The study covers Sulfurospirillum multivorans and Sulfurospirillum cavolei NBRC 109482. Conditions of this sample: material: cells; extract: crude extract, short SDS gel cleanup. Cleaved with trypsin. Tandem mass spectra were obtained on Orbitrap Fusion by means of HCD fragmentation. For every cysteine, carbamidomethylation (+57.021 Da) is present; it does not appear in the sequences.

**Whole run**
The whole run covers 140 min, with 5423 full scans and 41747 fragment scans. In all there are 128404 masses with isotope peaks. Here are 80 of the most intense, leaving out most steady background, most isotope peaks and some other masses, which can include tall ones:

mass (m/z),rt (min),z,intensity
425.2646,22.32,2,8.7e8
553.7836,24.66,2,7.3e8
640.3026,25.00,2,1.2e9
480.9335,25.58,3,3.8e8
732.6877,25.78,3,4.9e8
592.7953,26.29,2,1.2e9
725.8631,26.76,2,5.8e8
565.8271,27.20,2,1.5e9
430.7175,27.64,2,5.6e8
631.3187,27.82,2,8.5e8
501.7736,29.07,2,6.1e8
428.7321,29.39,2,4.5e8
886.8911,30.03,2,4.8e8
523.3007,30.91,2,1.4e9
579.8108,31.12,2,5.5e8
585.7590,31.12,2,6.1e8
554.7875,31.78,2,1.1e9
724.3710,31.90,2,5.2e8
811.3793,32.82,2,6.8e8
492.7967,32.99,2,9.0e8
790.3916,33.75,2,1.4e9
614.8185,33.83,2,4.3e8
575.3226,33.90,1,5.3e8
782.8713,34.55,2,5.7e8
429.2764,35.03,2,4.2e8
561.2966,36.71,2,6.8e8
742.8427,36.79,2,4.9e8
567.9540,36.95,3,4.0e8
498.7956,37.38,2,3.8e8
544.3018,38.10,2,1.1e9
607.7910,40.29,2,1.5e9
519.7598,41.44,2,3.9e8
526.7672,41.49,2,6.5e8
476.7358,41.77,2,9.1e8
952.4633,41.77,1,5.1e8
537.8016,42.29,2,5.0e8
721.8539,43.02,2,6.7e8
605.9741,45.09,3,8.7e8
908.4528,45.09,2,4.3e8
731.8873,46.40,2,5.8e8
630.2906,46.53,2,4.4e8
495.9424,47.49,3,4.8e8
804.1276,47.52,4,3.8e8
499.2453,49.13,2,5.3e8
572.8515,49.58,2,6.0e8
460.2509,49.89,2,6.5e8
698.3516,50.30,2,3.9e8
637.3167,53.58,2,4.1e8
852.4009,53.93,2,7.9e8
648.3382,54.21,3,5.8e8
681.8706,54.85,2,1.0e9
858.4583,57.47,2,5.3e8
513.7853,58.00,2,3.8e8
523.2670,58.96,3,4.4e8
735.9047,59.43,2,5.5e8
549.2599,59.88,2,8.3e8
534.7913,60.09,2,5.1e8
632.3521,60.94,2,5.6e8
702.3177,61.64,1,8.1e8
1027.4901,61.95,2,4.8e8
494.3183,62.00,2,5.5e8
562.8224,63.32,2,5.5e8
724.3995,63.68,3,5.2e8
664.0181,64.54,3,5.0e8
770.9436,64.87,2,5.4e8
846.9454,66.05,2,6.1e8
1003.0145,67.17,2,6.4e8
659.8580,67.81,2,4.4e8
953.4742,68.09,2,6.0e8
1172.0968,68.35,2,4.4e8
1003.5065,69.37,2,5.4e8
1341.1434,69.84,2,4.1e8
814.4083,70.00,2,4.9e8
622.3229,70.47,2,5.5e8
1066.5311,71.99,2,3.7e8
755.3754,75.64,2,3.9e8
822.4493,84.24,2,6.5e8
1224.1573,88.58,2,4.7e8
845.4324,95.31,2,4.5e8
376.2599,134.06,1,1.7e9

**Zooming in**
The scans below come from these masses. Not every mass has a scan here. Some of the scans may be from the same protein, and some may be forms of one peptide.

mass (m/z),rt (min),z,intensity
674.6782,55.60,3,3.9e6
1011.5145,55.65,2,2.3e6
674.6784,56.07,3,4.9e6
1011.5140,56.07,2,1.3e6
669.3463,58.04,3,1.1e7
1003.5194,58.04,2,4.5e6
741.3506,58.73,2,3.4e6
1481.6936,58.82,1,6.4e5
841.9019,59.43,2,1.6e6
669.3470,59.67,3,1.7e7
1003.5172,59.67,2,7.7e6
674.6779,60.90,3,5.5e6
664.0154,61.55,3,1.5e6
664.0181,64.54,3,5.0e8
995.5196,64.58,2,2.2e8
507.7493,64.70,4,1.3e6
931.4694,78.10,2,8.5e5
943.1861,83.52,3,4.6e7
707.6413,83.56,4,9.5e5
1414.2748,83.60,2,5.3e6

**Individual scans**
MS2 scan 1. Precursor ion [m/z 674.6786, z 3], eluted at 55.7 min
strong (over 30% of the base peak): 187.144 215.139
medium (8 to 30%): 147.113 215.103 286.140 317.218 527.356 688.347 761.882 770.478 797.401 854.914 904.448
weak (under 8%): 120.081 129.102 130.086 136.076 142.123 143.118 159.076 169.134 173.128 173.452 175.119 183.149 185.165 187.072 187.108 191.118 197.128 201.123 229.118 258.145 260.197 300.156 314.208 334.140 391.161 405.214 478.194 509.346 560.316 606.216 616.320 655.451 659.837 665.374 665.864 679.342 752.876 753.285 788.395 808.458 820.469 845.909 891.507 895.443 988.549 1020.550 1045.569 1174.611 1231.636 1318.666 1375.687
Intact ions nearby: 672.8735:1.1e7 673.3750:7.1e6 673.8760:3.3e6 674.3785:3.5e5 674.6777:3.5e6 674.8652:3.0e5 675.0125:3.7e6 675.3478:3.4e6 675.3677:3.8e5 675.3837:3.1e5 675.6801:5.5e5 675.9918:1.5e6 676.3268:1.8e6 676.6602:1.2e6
Best candidate: TIVDAFGSGEGW(+31.99)DKPIGLK
How sure: fairly confident, 90%
Other possibilities: nothing close
Peak assignments:
  120.081 imm. F
  129.102 y1-H2O
  130.086 y1-NH3
  147.113 y1
  159.076 int. DA-CO
  187.072 int. DA
  187.108 int. VD-CO
  187.144 a2
  197.128 b2-H2O
  215.103 int. VD
  215.139 b2
  260.197 y2
  286.140 int. VDA
  314.208 b3
  317.218 y3
  334.140 int. DAF
  391.161 int. DAFG
  527.356 y5
  616.320 y11(2+)
  655.451 y6
  659.837 y12(2+)
  679.342 y13-H2O(2+)
  688.347 y13(2+)
  752.876 y14-H2O(2+)
  761.882 y14(2+)
  770.478 y7
  788.395 y15-H2O(2+)
  797.401 y15(2+)
  845.909 y16-H2O(2+)
  854.914 y16(2+)
  895.443 y17-H2O(2+)
  904.448 y17(2+)
  988.549 y8
  1045.569 y9
  1174.611 y10
  1231.636 y11
  1318.666 y12
  1375.687 y13

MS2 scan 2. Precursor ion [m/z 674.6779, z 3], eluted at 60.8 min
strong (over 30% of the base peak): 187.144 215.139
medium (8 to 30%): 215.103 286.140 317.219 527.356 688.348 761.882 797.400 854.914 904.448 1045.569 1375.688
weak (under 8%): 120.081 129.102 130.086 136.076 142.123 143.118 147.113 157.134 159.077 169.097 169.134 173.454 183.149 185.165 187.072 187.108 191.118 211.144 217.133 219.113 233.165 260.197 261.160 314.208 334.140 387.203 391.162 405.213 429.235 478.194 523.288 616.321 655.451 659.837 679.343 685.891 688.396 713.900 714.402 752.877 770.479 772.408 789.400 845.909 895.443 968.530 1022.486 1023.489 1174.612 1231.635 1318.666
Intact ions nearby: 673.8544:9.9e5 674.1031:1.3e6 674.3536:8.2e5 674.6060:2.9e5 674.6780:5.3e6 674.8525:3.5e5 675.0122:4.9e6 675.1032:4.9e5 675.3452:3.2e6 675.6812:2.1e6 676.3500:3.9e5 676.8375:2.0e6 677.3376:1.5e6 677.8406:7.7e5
The same precursor as scan 1, but 5 min later. The peaks in common include that scan's y12, y12(2+), y13, y13(2+), y14(2+), y15(2+), y16(2+) and y17(2+).
Best candidate: TIVDAFGSGEGW(+31.99)DKPIGLK
How sure: fairly confident, 90%
Other possibilities: nothing close
Peak assignments:
  120.081 imm. F
  129.102 y1-H2O
  130.086 y1-NH3
  147.113 y1
  159.077 int. DA-CO
  183.149 int. PI-CO
  187.072 int. DA
  187.108 int. VD-CO
  187.144 a2
  191.118 int. AF-CO
  211.144 int. PI
  215.103 int. VD
  215.139 b2
  219.113 int. AF
  260.197 y2
  286.140 int. VDA
  314.208 b3
  317.219 y3
  334.140 int. DAF
  391.162 int. DAFG
  429.235 b4
  523.288 y9(2+)
  527.356 y5
  616.321 y11(2+)
  655.451 y6
  659.837 y12(2+)
  679.343 y13-H2O(2+)
  688.348 y13(2+)
  752.877 y14-H2O(2+)
  761.882 y14(2+)
  770.479 y7
  797.400 y15(2+)
  845.909 y16-H2O(2+)
  854.914 y16(2+)
  895.443 y17-H2O(2+)
  904.448 y17(2+)
  1045.569 y9
  1174.612 y10
  1231.635 y11
  1318.666 y12
  1375.688 y13

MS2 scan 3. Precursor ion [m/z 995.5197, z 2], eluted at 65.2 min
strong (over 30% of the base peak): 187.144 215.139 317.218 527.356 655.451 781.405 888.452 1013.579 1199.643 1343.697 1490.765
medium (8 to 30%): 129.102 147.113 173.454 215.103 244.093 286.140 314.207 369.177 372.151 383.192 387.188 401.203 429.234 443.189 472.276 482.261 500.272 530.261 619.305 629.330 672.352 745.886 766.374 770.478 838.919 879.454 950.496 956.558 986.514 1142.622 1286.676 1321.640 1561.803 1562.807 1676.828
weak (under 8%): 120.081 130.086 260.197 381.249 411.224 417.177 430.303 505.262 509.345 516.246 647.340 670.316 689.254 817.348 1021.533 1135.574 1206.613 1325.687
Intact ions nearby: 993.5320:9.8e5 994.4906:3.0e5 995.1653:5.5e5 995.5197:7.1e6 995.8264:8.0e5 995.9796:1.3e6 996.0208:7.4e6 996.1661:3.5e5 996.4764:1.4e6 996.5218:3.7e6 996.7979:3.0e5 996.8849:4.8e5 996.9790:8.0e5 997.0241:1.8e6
Compared with scan 2, this peptide measures about 31.99 Da lighter. Recurring here: that scan's b3, b4, y1, y2, y3, y5, y6 and y7. Shifted by that mass: that scan's y9 to 1013.579, y10 to 1142.622, y11 to 1199.643, y12 to 1286.676, y13 to 1343.697.
Best candidate: TIVDAFGSGEGWDKPIGLK
How sure: confident, 99%
Other possibilities: nothing close
Peak assignments:
  120.081 imm. F
  129.102 y1-H2O
  130.086 y1-NH3
  147.113 y1
  187.144 a2
  215.103 int. VD
  215.139 b2
  244.093 int. GEG
  260.197 y2
  286.140 int. VDA
  314.207 b3
  317.218 y3
  381.249 int. PIGL
  411.224 b4-H2O
  429.234 b4
  430.303 y4
  472.276 a5
  482.261 b5-H2O
  500.272 b5
  527.356 y5
  629.330 b6-H2O
  647.340 b6
  655.451 y6
  672.352 y13(2+)
  745.886 y14(2+)
  770.478 y7
  781.405 y15(2+)
  838.919 y16(2+)
  879.454 y17-H2O(2+)
  888.452 y17(2+)
  956.558 y8
  986.514 precursor-H2O(2+)
  1013.579 y9
  1142.622 y10
  1199.643 y11
  1286.676 y12
  1325.687 y13-H2O
  1343.697 y13
  1490.765 y14
  1561.803 y15
  1562.807 y15 13C
  1676.828 y16

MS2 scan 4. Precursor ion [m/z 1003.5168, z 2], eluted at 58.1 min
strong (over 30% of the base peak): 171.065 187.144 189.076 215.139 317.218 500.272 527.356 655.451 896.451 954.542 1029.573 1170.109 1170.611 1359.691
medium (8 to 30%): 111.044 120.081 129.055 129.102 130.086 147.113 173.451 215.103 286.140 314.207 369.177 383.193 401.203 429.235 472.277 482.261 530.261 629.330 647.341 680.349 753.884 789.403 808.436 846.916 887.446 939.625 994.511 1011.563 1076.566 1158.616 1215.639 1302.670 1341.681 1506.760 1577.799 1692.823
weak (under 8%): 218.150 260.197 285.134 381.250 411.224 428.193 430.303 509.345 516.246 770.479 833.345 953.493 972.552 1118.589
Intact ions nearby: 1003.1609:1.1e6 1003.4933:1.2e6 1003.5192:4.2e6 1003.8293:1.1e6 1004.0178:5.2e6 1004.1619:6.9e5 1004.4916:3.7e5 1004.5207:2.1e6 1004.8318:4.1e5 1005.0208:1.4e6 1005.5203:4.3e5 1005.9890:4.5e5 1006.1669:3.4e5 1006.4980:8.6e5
Compared with scan 3, this peptide measures about 15.99 Da heavier. Recurring here: scan 3's b6, y1, y2, y3, y4, y5, y6 and y7. Shifted by that mass: that scan's y8 to 972.552, y9 to 1029.573, y10 to 1158.616, y11 to 1215.639, y12 to 1302.670.
Best candidate: TIVDAFGSGEGW(+15.99)DKPIGLK
How sure: fairly confident, 90%
Other possibilities: nothing close
Peak assignments:
  120.081 imm. F
  129.102 y1-H2O
  130.086 y1-NH3
  147.113 y1
  187.144 a2
  215.103 int. VD
  215.139 b2
  260.197 y2
  286.140 int. VDA
  314.207 b3
  317.218 y3
  381.250 int. PIGL
  411.224 b4-H2O
  429.235 b4
  430.303 y4
  472.277 a5
  482.261 b5-H2O
  500.272 b5
  527.356 y5
  629.330 b6-H2O
  647.341 b6
  655.451 y6
  680.349 y13(2+)
  753.884 y14(2+)
  770.479 y7
  789.403 y15(2+)
  846.916 y16(2+)
  887.446 y17-H2O(2+)
  896.451 y17(2+)
  954.542 y8-H2O
  972.552 y8
  994.511 precursor-H2O(2+)
  1011.563 y9-H2O
  1029.573 y9
  1158.616 y10
  1215.639 y11
  1302.670 y12
  1341.681 y13-H2O
  1359.691 y13
  1506.760 y14
  1577.799 y15
  1692.823 y16

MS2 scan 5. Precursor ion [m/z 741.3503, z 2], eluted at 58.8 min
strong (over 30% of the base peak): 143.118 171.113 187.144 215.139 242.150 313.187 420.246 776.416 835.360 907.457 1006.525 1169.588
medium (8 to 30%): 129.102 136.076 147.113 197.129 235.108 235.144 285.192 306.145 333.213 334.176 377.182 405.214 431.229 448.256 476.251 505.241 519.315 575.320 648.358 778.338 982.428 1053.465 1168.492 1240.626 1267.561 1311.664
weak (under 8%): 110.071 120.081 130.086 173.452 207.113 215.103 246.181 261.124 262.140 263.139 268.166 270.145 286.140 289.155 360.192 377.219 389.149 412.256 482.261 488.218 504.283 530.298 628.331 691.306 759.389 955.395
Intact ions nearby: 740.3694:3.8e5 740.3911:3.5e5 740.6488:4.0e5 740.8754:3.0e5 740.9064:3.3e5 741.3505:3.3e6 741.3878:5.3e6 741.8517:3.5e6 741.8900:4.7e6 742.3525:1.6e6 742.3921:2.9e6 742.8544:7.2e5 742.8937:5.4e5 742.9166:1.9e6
Against scan 3, this peptide measures about 508.34 Da lighter. Recurring here: that scan's b2 and y1. Moved by the same mass: scan 3's y7 to 262.140 (y2 here), y9 to 505.241 (y4 here), y11 to 691.306 (y6 here), y12 to 778.338 (y7 here), y13 to 835.360 (y8 here).
Best candidate: TIVDAFGSGEGWDK
How sure: confident, 99%
Other possibilities: nothing close
Peak assignments:
  120.081 imm. F
  129.102 y1-H2O
  130.086 y1-NH3
  147.113 y1
  187.144 a2
  197.129 b2-H2O
  215.139 b2
  262.140 y2
  286.140 int. VDA
  482.261 b5-H2O
  488.218 y4-NH3
  505.241 y4
  691.306 y6
  778.338 y7
  835.360 y8
  982.428 y9
  1053.465 y10
  1168.492 y11
  1267.561 y12

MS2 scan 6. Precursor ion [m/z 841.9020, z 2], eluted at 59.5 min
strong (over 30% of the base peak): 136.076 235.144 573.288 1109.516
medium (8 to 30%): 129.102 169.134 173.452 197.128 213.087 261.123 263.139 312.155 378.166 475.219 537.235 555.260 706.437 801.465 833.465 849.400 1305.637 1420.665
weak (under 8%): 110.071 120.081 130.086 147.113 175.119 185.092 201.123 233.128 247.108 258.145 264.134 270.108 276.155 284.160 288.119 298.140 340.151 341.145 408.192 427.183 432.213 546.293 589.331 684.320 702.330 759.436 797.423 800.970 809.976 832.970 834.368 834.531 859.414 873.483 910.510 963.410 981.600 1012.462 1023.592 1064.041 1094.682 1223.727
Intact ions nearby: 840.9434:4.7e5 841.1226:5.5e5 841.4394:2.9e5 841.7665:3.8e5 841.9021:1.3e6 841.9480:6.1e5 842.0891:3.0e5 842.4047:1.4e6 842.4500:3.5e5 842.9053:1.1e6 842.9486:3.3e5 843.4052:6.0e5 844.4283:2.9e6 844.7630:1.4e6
Best candidate: YVDPVPYFEPAEEK
How sure: confident, 99%
Other possibilities: nothing close
Peak assignments:
  120.081 imm. F
  129.102 y1-H2O
  130.086 y1-NH3
  136.076 imm. Y
  147.113 y1
  169.134 int. PV-CO
  185.092 int. DP-CO
  197.128 int. PV
  213.087 int. DP
  233.128 int. PY-CO
  235.144 a2
  258.145 y2-H2O
  261.123 int. PY
  263.139 b2
  276.155 y2
  298.140 int. EPA
  312.155 int. VDP
  378.166 b3
  408.192 int. PYF
  427.183 int. EPAE
  475.219 b4
  537.235 int. PYFE
  555.260 y9(2+)
  573.288 y5
  684.320 y6-H2O
  702.330 y6
  849.400 y7
  1012.462 y8
  1109.516 y9
  1305.637 y11
  1420.665 y12

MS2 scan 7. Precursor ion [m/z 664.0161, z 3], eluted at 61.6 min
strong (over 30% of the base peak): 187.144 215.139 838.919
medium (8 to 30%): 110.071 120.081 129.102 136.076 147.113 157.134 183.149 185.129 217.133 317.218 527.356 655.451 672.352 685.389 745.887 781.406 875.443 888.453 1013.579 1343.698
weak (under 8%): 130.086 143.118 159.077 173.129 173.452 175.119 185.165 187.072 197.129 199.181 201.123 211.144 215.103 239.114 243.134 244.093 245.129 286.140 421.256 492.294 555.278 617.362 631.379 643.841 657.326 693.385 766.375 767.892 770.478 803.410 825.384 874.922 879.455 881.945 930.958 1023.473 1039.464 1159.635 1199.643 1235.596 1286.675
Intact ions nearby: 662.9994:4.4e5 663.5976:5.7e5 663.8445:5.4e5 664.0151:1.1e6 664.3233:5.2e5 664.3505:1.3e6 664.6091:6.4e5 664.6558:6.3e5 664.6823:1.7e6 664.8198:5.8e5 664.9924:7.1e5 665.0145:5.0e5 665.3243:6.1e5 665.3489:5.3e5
Same neutral mass as scan 3, in a different charge state, but 4 min earlier. Shared peaks include that scan's y11, y12, y13, y13(2+), y14(2+), y15(2+), y16(2+) and y17(2+).
Best candidate: TIVDAFGSGEGWDKPIGLK
How sure: confident, 99%
Other possibilities: nothing close
Peak assignments:
  120.081 imm. F
  129.102 y1-H2O
  130.086 y1-NH3
  147.113 y1
  159.077 int. DA-CO
  183.149 int. PI-CO
  187.072 int. DA
  187.144 a2
  197.129 b2-H2O
  211.144 int. PI
  215.103 int. VD
  215.139 b2
  244.093 int. GEG
  286.140 int. VDA
  317.218 y3
  527.356 y5
  643.841 y12(2+)
  655.451 y6
  672.352 y13(2+)
  745.887 y14(2+)
  770.478 y7
  781.406 y15(2+)
  838.919 y16(2+)
  879.455 y17-H2O(2+)
  888.453 y17(2+)
  1013.579 y9
  1199.643 y11
  1286.675 y12
  1343.698 y13

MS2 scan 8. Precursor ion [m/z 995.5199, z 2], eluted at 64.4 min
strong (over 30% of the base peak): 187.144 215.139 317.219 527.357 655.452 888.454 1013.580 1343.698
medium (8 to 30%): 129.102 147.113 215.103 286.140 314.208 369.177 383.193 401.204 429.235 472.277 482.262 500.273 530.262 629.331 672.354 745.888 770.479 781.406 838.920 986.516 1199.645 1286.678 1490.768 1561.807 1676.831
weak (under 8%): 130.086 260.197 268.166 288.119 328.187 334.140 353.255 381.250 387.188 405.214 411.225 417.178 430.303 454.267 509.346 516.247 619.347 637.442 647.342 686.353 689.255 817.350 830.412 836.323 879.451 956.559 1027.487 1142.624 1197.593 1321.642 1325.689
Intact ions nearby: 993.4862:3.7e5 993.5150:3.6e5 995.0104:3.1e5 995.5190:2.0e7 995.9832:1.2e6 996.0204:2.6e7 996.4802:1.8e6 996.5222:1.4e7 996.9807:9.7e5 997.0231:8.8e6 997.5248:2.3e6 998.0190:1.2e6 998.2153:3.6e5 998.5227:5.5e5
The same precursor as scan 3. Shared peaks include scan 3's y13(2+), y14, y14(2+), y15, y15(2+), y16, y16(2+) and y17(2+).
Best candidate: TIVDAFGSGEGWDKPIGLK
How sure: confident, 99%
Other possibilities: nothing close
Peak assignments:
  129.102 y1-H2O
  130.086 y1-NH3
  147.113 y1
  187.144 a2
  215.103 int. VD
  215.139 b2
  260.197 y2
  268.166 int. PIG
  286.140 int. VDA
  314.208 b3
  317.219 y3
  328.187 int. IVD
  334.140 int. DAF
  381.250 int. PIGL
  411.225 b4-H2O
  429.235 b4
  430.303 y4
  454.267 int. DKPI
  472.277 a5
  482.262 b5-H2O
  500.273 b5
  527.357 y5
  619.347 a6
  629.331 b6-H2O
  647.342 b6
  655.452 y6
  672.354 y13(2+)
  686.353 b7-H2O
  745.888 y14(2+)
  770.479 y7
  781.406 y15(2+)
  830.412 b9-H2O
  838.920 y16(2+)
  879.451 y17-H2O(2+)
  888.454 y17(2+)
  956.559 y8
  986.516 precursor-H2O(2+)
  1013.580 y9
  1142.624 y10
  1199.645 y11
  1286.678 y12
  1325.689 y13-H2O
  1343.698 y13
  1490.768 y14
  1561.807 y15
  1676.831 y16

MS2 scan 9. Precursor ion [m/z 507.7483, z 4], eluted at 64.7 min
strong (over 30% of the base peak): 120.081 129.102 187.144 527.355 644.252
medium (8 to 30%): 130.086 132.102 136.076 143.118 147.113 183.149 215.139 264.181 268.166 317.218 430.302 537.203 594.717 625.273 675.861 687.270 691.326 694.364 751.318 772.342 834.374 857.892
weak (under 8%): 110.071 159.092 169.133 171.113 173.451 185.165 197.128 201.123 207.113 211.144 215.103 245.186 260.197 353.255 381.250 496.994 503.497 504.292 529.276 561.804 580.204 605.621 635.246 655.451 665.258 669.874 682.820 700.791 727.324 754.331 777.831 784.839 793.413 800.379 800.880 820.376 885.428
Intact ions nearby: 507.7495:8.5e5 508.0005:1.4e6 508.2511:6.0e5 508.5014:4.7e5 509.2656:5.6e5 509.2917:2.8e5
Relative to scan 7, the neutral mass is about 37.94 Da heavier. The peaks in common include that scan's b2, y1, y3, y5 and y6. Moved by the same mass, divided by the ion's charge: that scan's y13(2+) to 691.326, y15(2+) to 800.379, y16(2+) to 857.892.
Best candidate: TIVDAFGSGEGWDKPIGLK plus a calcium ion in place of two protons (+37.947 Da), site not determined
How sure: fairly confident, 90%
Other possibilities: nothing close
Peak assignments:
  120.081 imm. F
  129.102 y1-H2O
  130.086 y1-NH3
  143.118 int. IG-CO
  147.113 y1
  159.092 imm. W
  171.113 int. IG
  183.149 int. PI-CO
  187.144 a2
  197.128 b2-H2O
  211.144 int. PI
  215.103 int. VD
  215.139 b2
  260.197 y2
  264.181 y5(2+)
  268.166 int. PIG
  317.218 y3
  381.250 int. PIGL
  430.302 y4
  503.497 precursor-NH3(4+)
  527.355 y5
  655.451 y6
  691.326 y13(2+)
  751.318 b14(2+)
  800.379 y15(2+)
  800.880 y15(2+) 13C
  857.892 y16(2+)

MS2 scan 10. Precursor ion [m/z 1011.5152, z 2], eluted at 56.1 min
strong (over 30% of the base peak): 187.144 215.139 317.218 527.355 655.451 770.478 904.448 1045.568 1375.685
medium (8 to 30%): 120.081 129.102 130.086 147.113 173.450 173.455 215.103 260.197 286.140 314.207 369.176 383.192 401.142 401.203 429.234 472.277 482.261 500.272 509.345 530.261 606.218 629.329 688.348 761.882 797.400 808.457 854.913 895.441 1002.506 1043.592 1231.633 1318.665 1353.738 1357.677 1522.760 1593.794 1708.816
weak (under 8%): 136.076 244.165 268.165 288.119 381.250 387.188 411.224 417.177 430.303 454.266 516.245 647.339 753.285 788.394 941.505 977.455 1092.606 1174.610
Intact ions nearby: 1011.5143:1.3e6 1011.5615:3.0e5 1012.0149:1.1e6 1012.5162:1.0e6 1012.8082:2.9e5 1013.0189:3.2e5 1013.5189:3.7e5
The same neutral mass as scan 1, in a different charge state and at about the same time. The peaks in common include that scan's y11, y12, y13, y13(2+), y14(2+), y15(2+), y16(2+) and y17(2+).
Best candidate: TIVDAFGSGEGW(+31.99)DKPIGLK
How sure: fairly confident, 90%
Other possibilities: nothing close
Peak assignments:
  120.081 imm. F
  129.102 y1-H2O
  130.086 y1-NH3
  147.113 y1
  187.144 a2
  215.103 int. VD
  215.139 b2
  260.197 y2
  268.165 int. PIG
  286.140 int. VDA
  314.207 b3
  317.218 y3
  381.250 int. PIGL
  411.224 b4-H2O
  429.234 b4
  430.303 y4
  454.266 int. DKPI
  472.277 a5
  482.261 b5-H2O
  500.272 b5
  527.355 y5
  629.329 b6-H2O
  647.339 b6
  655.451 y6
  688.348 y13(2+)
  761.882 y14(2+)
  770.478 y7
  788.394 y15-H2O(2+)
  797.400 y15(2+)
  854.913 y16(2+)
  895.441 y17-H2O(2+)
  904.448 y17(2+)
  977.455 b10
  1002.506 precursor-H2O(2+)
  1045.568 y9
  1174.610 y10
  1231.633 y11
  1318.665 y12
  1357.677 y13-H2O
  1375.685 y13
  1522.760 y14
  1593.794 y15
  1708.816 y16

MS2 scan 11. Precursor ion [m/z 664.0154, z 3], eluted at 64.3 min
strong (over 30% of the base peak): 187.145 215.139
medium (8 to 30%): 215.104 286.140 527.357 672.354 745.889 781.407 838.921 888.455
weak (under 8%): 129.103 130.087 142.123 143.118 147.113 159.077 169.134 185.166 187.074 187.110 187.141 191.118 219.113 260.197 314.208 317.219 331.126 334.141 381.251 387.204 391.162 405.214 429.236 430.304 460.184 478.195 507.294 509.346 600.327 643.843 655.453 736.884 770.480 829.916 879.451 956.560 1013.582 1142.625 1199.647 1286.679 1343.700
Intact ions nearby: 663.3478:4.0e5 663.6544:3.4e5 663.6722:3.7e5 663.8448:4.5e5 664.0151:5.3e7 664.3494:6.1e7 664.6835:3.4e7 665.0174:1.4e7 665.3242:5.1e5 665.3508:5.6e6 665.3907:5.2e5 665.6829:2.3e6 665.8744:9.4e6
The same neutral mass as scan 3, in a different charge state. Shared peaks include scan 3's y11, y12, y13, y13(2+), y14(2+), y15(2+), y16(2+) and y17(2+).
Best candidate: TIVDAFGSGEGWDKPIGLK
How sure: confident, 99%
Other possibilities: nothing close
Peak assignments:
  129.103 y1-H2O
  130.087 y1-NH3
  147.113 y1
  159.077 int. DA-CO
  187.074 int. DA
  187.110 int. VD-CO
  187.145 a2
  191.118 int. AF-CO
  215.104 int. VD
  215.139 b2
  219.113 int. AF
  260.197 y2
  286.140 int. VDA
  314.208 b3
  317.219 y3
  331.126 int. GSGE
  334.141 int. DAF
  381.251 int. PIGL
  391.162 int. DAFG
  429.236 b4
  430.304 y4
  507.294 y9(2+)
  527.357 y5
  600.327 y11(2+)
  643.843 y12(2+)
  655.453 y6
  672.354 y13(2+)
  736.884 y14-H2O(2+)
  745.889 y14(2+)
  770.480 y7
  781.407 y15(2+)
  829.916 y16-H2O(2+)
  838.921 y16(2+)
  879.451 y17-H2O(2+)
  888.455 y17(2+)
  956.560 y8
  1013.582 y9
  1142.625 y10
  1199.647 y11
  1286.679 y12
  1343.700 y13

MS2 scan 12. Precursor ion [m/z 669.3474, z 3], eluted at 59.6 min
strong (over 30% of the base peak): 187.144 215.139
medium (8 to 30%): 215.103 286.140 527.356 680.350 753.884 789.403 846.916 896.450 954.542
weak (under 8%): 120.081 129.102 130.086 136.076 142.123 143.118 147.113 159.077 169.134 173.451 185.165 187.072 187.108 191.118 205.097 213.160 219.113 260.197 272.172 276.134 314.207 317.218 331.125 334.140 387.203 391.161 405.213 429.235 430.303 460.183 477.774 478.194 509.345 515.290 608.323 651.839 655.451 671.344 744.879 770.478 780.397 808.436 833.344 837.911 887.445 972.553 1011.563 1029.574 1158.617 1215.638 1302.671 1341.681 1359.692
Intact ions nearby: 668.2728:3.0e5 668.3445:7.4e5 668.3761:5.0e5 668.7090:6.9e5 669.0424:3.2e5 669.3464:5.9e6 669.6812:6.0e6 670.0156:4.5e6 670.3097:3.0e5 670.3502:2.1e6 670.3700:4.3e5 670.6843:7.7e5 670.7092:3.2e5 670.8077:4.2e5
Same neutral mass as scan 4, at another charge. Shared peaks include that scan's y11, y12, y13, y13(2+), y14(2+), y15(2+), y16(2+) and y17(2+).
Best candidate: TIVDAFGSGEGW(+15.99)DKPIGLK
How sure: fairly confident, 90%
Other possibilities: nothing close
Peak assignments:
  120.081 imm. F
  129.102 y1-H2O
  130.086 y1-NH3
  147.113 y1
  159.077 int. DA-CO
  185.165 int. IV-CO
  187.072 int. DA
  187.108 int. VD-CO
  187.144 a2
  191.118 int. AF-CO
  205.097 int. FG
  213.160 int. IV
  215.103 int. VD
  215.139 b2
  219.113 int. AF
  260.197 y2
  276.134 int. AFG
  286.140 int. VDA
  314.207 b3
  317.218 y3
  331.125 int. GSGE
  334.140 int. DAF
  391.161 int. DAFG
  429.235 b4
  430.303 y4
  477.774 y8-H2O(2+)
  515.290 y9(2+)
  527.356 y5
  608.323 y11(2+)
  651.839 y12(2+)
  655.451 y6
  671.344 y13-H2O(2+)
  680.350 y13(2+)
  744.879 y14-H2O(2+)
  753.884 y14(2+)
  770.478 y7
  780.397 y15-H2O(2+)
  789.403 y15(2+)
  837.911 y16-H2O(2+)
  846.916 y16(2+)
  887.445 y17-H2O(2+)
  896.450 y17(2+)
  954.542 y8-H2O
  972.553 y8
  1011.563 y9-H2O
  1029.574 y9
  1158.617 y10
  1215.638 y11
  1302.671 y12
  1341.681 y13-H2O
  1359.692 y13

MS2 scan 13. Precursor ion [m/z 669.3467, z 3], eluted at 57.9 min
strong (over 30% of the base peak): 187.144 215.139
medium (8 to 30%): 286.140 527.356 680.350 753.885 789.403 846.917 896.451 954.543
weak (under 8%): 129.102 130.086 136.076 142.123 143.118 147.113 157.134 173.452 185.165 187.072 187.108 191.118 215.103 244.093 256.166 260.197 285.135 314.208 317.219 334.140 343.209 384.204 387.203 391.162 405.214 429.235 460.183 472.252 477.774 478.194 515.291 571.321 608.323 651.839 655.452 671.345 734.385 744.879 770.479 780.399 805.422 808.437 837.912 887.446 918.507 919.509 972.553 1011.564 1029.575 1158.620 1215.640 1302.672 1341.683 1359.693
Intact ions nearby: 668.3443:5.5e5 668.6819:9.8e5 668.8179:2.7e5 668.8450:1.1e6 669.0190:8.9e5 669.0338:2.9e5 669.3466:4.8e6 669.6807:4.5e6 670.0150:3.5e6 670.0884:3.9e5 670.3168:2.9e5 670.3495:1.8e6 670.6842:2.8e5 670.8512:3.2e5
Same neutral mass as scan 4, at another charge and at about the same time. Shared peaks include scan 4's y11, y12, y13, y13(2+), y14(2+), y15(2+), y16(2+) and y17(2+).
Best candidate: TIVDAFGSGEGW(+15.99)DKPIGLK
How sure: fairly confident, 90%
Other possibilities: nothing close
Peak assignments:
  129.102 y1-H2O
  130.086 y1-NH3
  147.113 y1
  187.072 int. DA
  187.108 int. VD-CO
  187.144 a2
  215.103 int. VD
  215.139 b2
  244.093 int. GEG
  260.197 y2
  286.140 int. VDA
  314.208 b3
  317.219 y3
  334.140 int. DAF
  391.162 int. DAFG
  429.235 b4
  477.774 y8-H2O(2+)
  515.291 y9(2+)
  527.356 y5
  608.323 y11(2+)
  651.839 y12(2+)
  655.452 y6
  671.345 y13-H2O(2+)
  680.350 y13(2+)
  744.879 y14-H2O(2+)
  753.885 y14(2+)
  770.479 y7
  780.399 y15-H2O(2+)
  789.403 y15(2+)
  837.912 y16-H2O(2+)
  846.917 y16(2+)
  887.446 y17-H2O(2+)
  896.451 y17(2+)
  954.543 y8-H2O
  972.553 y8
  1011.564 y9-H2O
  1029.575 y9
  1158.620 y10
  1215.640 y11
  1302.672 y12
  1341.683 y13-H2O
  1359.693 y13

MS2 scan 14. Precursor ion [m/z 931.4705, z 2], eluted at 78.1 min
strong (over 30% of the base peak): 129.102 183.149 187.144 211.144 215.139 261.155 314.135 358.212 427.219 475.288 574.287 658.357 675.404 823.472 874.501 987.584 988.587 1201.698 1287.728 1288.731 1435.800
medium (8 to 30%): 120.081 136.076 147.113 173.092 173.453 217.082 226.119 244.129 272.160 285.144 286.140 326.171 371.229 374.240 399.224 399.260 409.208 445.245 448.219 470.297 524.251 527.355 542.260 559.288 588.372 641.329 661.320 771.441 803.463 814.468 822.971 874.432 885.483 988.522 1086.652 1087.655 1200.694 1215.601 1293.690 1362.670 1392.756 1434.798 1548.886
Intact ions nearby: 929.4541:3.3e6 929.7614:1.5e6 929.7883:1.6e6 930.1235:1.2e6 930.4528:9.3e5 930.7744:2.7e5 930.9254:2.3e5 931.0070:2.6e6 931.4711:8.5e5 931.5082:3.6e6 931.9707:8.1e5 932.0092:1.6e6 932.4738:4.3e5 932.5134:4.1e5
Compared with scan 11, the neutral mass is about 128.10 Da lighter. Recurring here: scan 11's b2. Shifted by that mass: scan 11's y5 to 399.260 (y4 here), y6 to 527.355 (y5 here), y9 to 885.483 (y8 here), y13 to 1215.601 (y12 here).
Best candidate: TIVDAFGSGEGWDKPIGL
How sure: fairly confident, 90%
Other possibilities: nothing close
Peak assignments:
  120.081 imm. F
  187.144 a2
  215.139 b2
  399.260 y4
  527.355 y5
  885.483 y8
  1215.601 y12
  1362.670 y13

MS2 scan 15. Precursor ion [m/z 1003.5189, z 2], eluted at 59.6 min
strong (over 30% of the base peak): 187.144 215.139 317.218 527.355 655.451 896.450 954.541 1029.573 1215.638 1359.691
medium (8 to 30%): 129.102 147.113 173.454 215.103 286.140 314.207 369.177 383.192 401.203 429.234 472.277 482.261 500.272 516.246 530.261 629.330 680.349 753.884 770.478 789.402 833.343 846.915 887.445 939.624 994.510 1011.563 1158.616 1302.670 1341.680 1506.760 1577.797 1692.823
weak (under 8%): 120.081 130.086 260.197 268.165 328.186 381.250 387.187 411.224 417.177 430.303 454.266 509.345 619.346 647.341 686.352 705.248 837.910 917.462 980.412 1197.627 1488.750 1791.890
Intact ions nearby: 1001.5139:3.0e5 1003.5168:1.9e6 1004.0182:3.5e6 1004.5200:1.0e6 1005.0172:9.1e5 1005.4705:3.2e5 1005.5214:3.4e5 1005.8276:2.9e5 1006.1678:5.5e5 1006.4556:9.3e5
Same neutral mass as scan 12, at another charge and at about the same time. The peaks in common include that scan's y11, y12, y13, y13(2+), y14(2+), y15(2+), y16(2+) and y17(2+).
Best candidate: TIVDAFGSGEGW(+15.99)DKPIGLK
How sure: leaning, 75%
Other possibilities: another sequence or form [doubtful, 25%]
Peak assignments:
  120.081 imm. F
  129.102 y1-H2O
  130.086 y1-NH3
  147.113 y1
  187.144 a2
  215.103 int. VD
  215.139 b2
  260.197 y2
  268.165 int. PIG
  286.140 int. VDA
  314.207 b3
  317.218 y3
  328.186 int. IVD
  381.250 int. PIGL
  411.224 b4-H2O
  429.234 b4
  430.303 y4
  454.266 int. DKPI
  472.277 a5
  482.261 b5-H2O
  500.272 b5
  527.355 y5
  619.346 a6
  629.330 b6-H2O
  647.341 b6
  655.451 y6
  680.349 y13(2+)
  686.352 b7-H2O
  753.884 y14(2+)
  770.478 y7
  789.402 y15(2+)
  837.910 y16-H2O(2+)
  846.915 y16(2+)
  887.445 y17-H2O(2+)
  896.450 y17(2+)
  954.541 y8-H2O
  994.510 precursor-H2O(2+)
  1011.563 y9-H2O
  1029.573 y9
  1158.616 y10
  1197.627 y11-H2O
  1215.638 y11
  1302.670 y12
  1341.680 y13-H2O
  1359.691 y13
  1488.750 y14-H2O
  1506.760 y14
  1577.797 y15
  1692.823 y16
  1791.890 y17

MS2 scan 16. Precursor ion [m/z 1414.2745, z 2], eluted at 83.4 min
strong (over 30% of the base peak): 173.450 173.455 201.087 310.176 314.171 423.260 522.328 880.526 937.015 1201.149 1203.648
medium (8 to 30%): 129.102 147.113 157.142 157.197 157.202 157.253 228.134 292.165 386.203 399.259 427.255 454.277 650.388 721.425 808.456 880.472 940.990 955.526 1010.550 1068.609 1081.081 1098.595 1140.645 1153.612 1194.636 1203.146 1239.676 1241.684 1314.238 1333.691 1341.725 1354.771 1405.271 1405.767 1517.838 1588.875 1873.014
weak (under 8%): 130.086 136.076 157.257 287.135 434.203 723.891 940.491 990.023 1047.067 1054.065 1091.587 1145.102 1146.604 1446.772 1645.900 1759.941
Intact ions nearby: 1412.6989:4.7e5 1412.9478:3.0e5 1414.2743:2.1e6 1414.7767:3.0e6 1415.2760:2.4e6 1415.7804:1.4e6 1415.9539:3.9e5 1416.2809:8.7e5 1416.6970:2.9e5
Best candidate: AEIIPLSRPYTLYAGNLFSAQVLYK
How sure: confident, 99%
Other possibilities: nothing close
Peak assignments:
  129.102 y1-H2O
  130.086 y1-NH3
  136.076 imm. Y
  147.113 y1
  201.087 b2
  228.134 int. NL
  287.135 int. SAQ
  292.165 y2-H2O
  310.176 y2
  314.171 b3
  386.203 int. SAQV
  399.259 a4
  423.260 y3
  427.255 b4
  434.203 int. FSAQ
  454.277 int. PLSR
  522.328 y4
  650.388 y5
  721.425 y6
  808.456 y7
  880.472 b16(2+)
  880.526 b8
  937.015 b17(2+)
  955.526 y8
  1010.550 b18(2+)
  1054.065 b19(2+)
  1068.609 y9
  1140.645 b10
  1145.102 b21-NH3(2+)
  1153.612 b21(2+)
  1194.636 b22-NH3(2+)
  1201.149 y21(2+)
  1203.146 b22(2+)
  1203.648 b22(2+) 13C
  1239.676 y11
  1241.684 b11
  1314.238 y23(2+)
  1354.771 b12
  1405.271 precursor-H2O(2+)
  1405.767 precursor-NH3(2+)
  1517.838 b13
  1588.875 b14
  1645.900 b15
  1759.941 b16
  1873.014 b17

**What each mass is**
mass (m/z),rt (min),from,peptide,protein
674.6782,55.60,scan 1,TIVDAFGSGEGW(+31.99)DKPIGLK,"Periplasmic component of nickel/cobalt ECF transporter, NikK (A0AA86AMC1)"
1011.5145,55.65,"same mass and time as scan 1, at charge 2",TIVDAFGSGEGW(+31.99)DKPIGLK,"Periplasmic component of nickel/cobalt ECF transporter, NikK (A0AA86AMC1)"
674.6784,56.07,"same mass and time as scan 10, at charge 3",TIVDAFGSGEGW(+31.99)DKPIGLK,"Periplasmic component of nickel/cobalt ECF transporter, NikK (A0AA86AMC1)"
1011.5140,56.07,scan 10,TIVDAFGSGEGW(+31.99)DKPIGLK,"Periplasmic component of nickel/cobalt ECF transporter, NikK (A0AA86AMC1)"
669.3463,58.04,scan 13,TIVDAFGSGEGW(+15.99)DKPIGLK,"Periplasmic component of nickel/cobalt ECF transporter, NikK (A0AA86AMC1)"
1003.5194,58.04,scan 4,TIVDAFGSGEGW(+15.99)DKPIGLK,"Periplasmic component of nickel/cobalt ECF transporter, NikK (A0AA86AMC1)"
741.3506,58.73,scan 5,TIVDAFGSGEGWDK,"Periplasmic component of nickel/cobalt ECF transporter, NikK (A0AA86AMC1)"
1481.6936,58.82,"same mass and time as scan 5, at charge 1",TIVDAFGSGEGWDK,"Periplasmic component of nickel/cobalt ECF transporter, NikK (A0AA86AMC1)"
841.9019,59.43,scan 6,YVDPVPYFEPAEEK,"Periplasmic component of nickel/cobalt ECF transporter, NikK (A0AA86AMC1)"
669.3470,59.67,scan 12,TIVDAFGSGEGW(+15.99)DKPIGLK,"Periplasmic component of nickel/cobalt ECF transporter, NikK (A0AA86AMC1)"
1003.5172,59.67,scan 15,TIVDAFGSGEGW(+15.99)DKPIGLK (uncertain),"Periplasmic component of nickel/cobalt ECF transporter, NikK (A0AA86AMC1), if the peptide is right"
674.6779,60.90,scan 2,TIVDAFGSGEGW(+31.99)DKPIGLK,"Periplasmic component of nickel/cobalt ECF transporter, NikK (A0AA86AMC1)"
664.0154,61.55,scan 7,TIVDAFGSGEGWDKPIGLK,"Periplasmic component of nickel/cobalt ECF transporter, NikK (A0AA86AMC1)"
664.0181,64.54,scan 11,TIVDAFGSGEGWDKPIGLK,"Periplasmic component of nickel/cobalt ECF transporter, NikK (A0AA86AMC1)"
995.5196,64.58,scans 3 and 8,TIVDAFGSGEGWDKPIGLK,"Periplasmic component of nickel/cobalt ECF transporter, NikK (A0AA86AMC1)"
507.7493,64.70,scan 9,TIVDAFGSGEGWDKPIGLK with a calcium ion in place of two protons (+37.947 Da); the site is not settled,"Periplasmic component of nickel/cobalt ECF transporter, NikK (A0AA86AMC1)"
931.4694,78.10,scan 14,TIVDAFGSGEGWDKPIGL,"Periplasmic component of nickel/cobalt ECF transporter, NikK (A0AA86AMC1)"
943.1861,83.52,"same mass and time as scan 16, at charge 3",AEIIPLSRPYTLYAGNLFSAQVLYK,"Periplasmic component of nickel/cobalt ECF transporter, NikK (A0AA86AMC1)"
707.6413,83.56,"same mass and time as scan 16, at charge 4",AEIIPLSRPYTLYAGNLFSAQVLYK,"Periplasmic component of nickel/cobalt ECF transporter, NikK (A0AA86AMC1)"
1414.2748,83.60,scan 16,AEIIPLSRPYTLYAGNLFSAQVLYK,"Periplasmic component of nickel/cobalt ECF transporter, NikK (A0AA86AMC1)"

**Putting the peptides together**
- Scans 1, 2, 3, 4, 5, 6, 7, 8, 9, 10, 11, 12, 13, 14 and 16: 5 peptides of Periplasmic component of nickel/cobalt ECF transporter, NikK (SMUL_1631, A0AA86AMC1). These scans cover residues 100-113 and 121-164 of its 248 residues. Scan 15 may belong here too.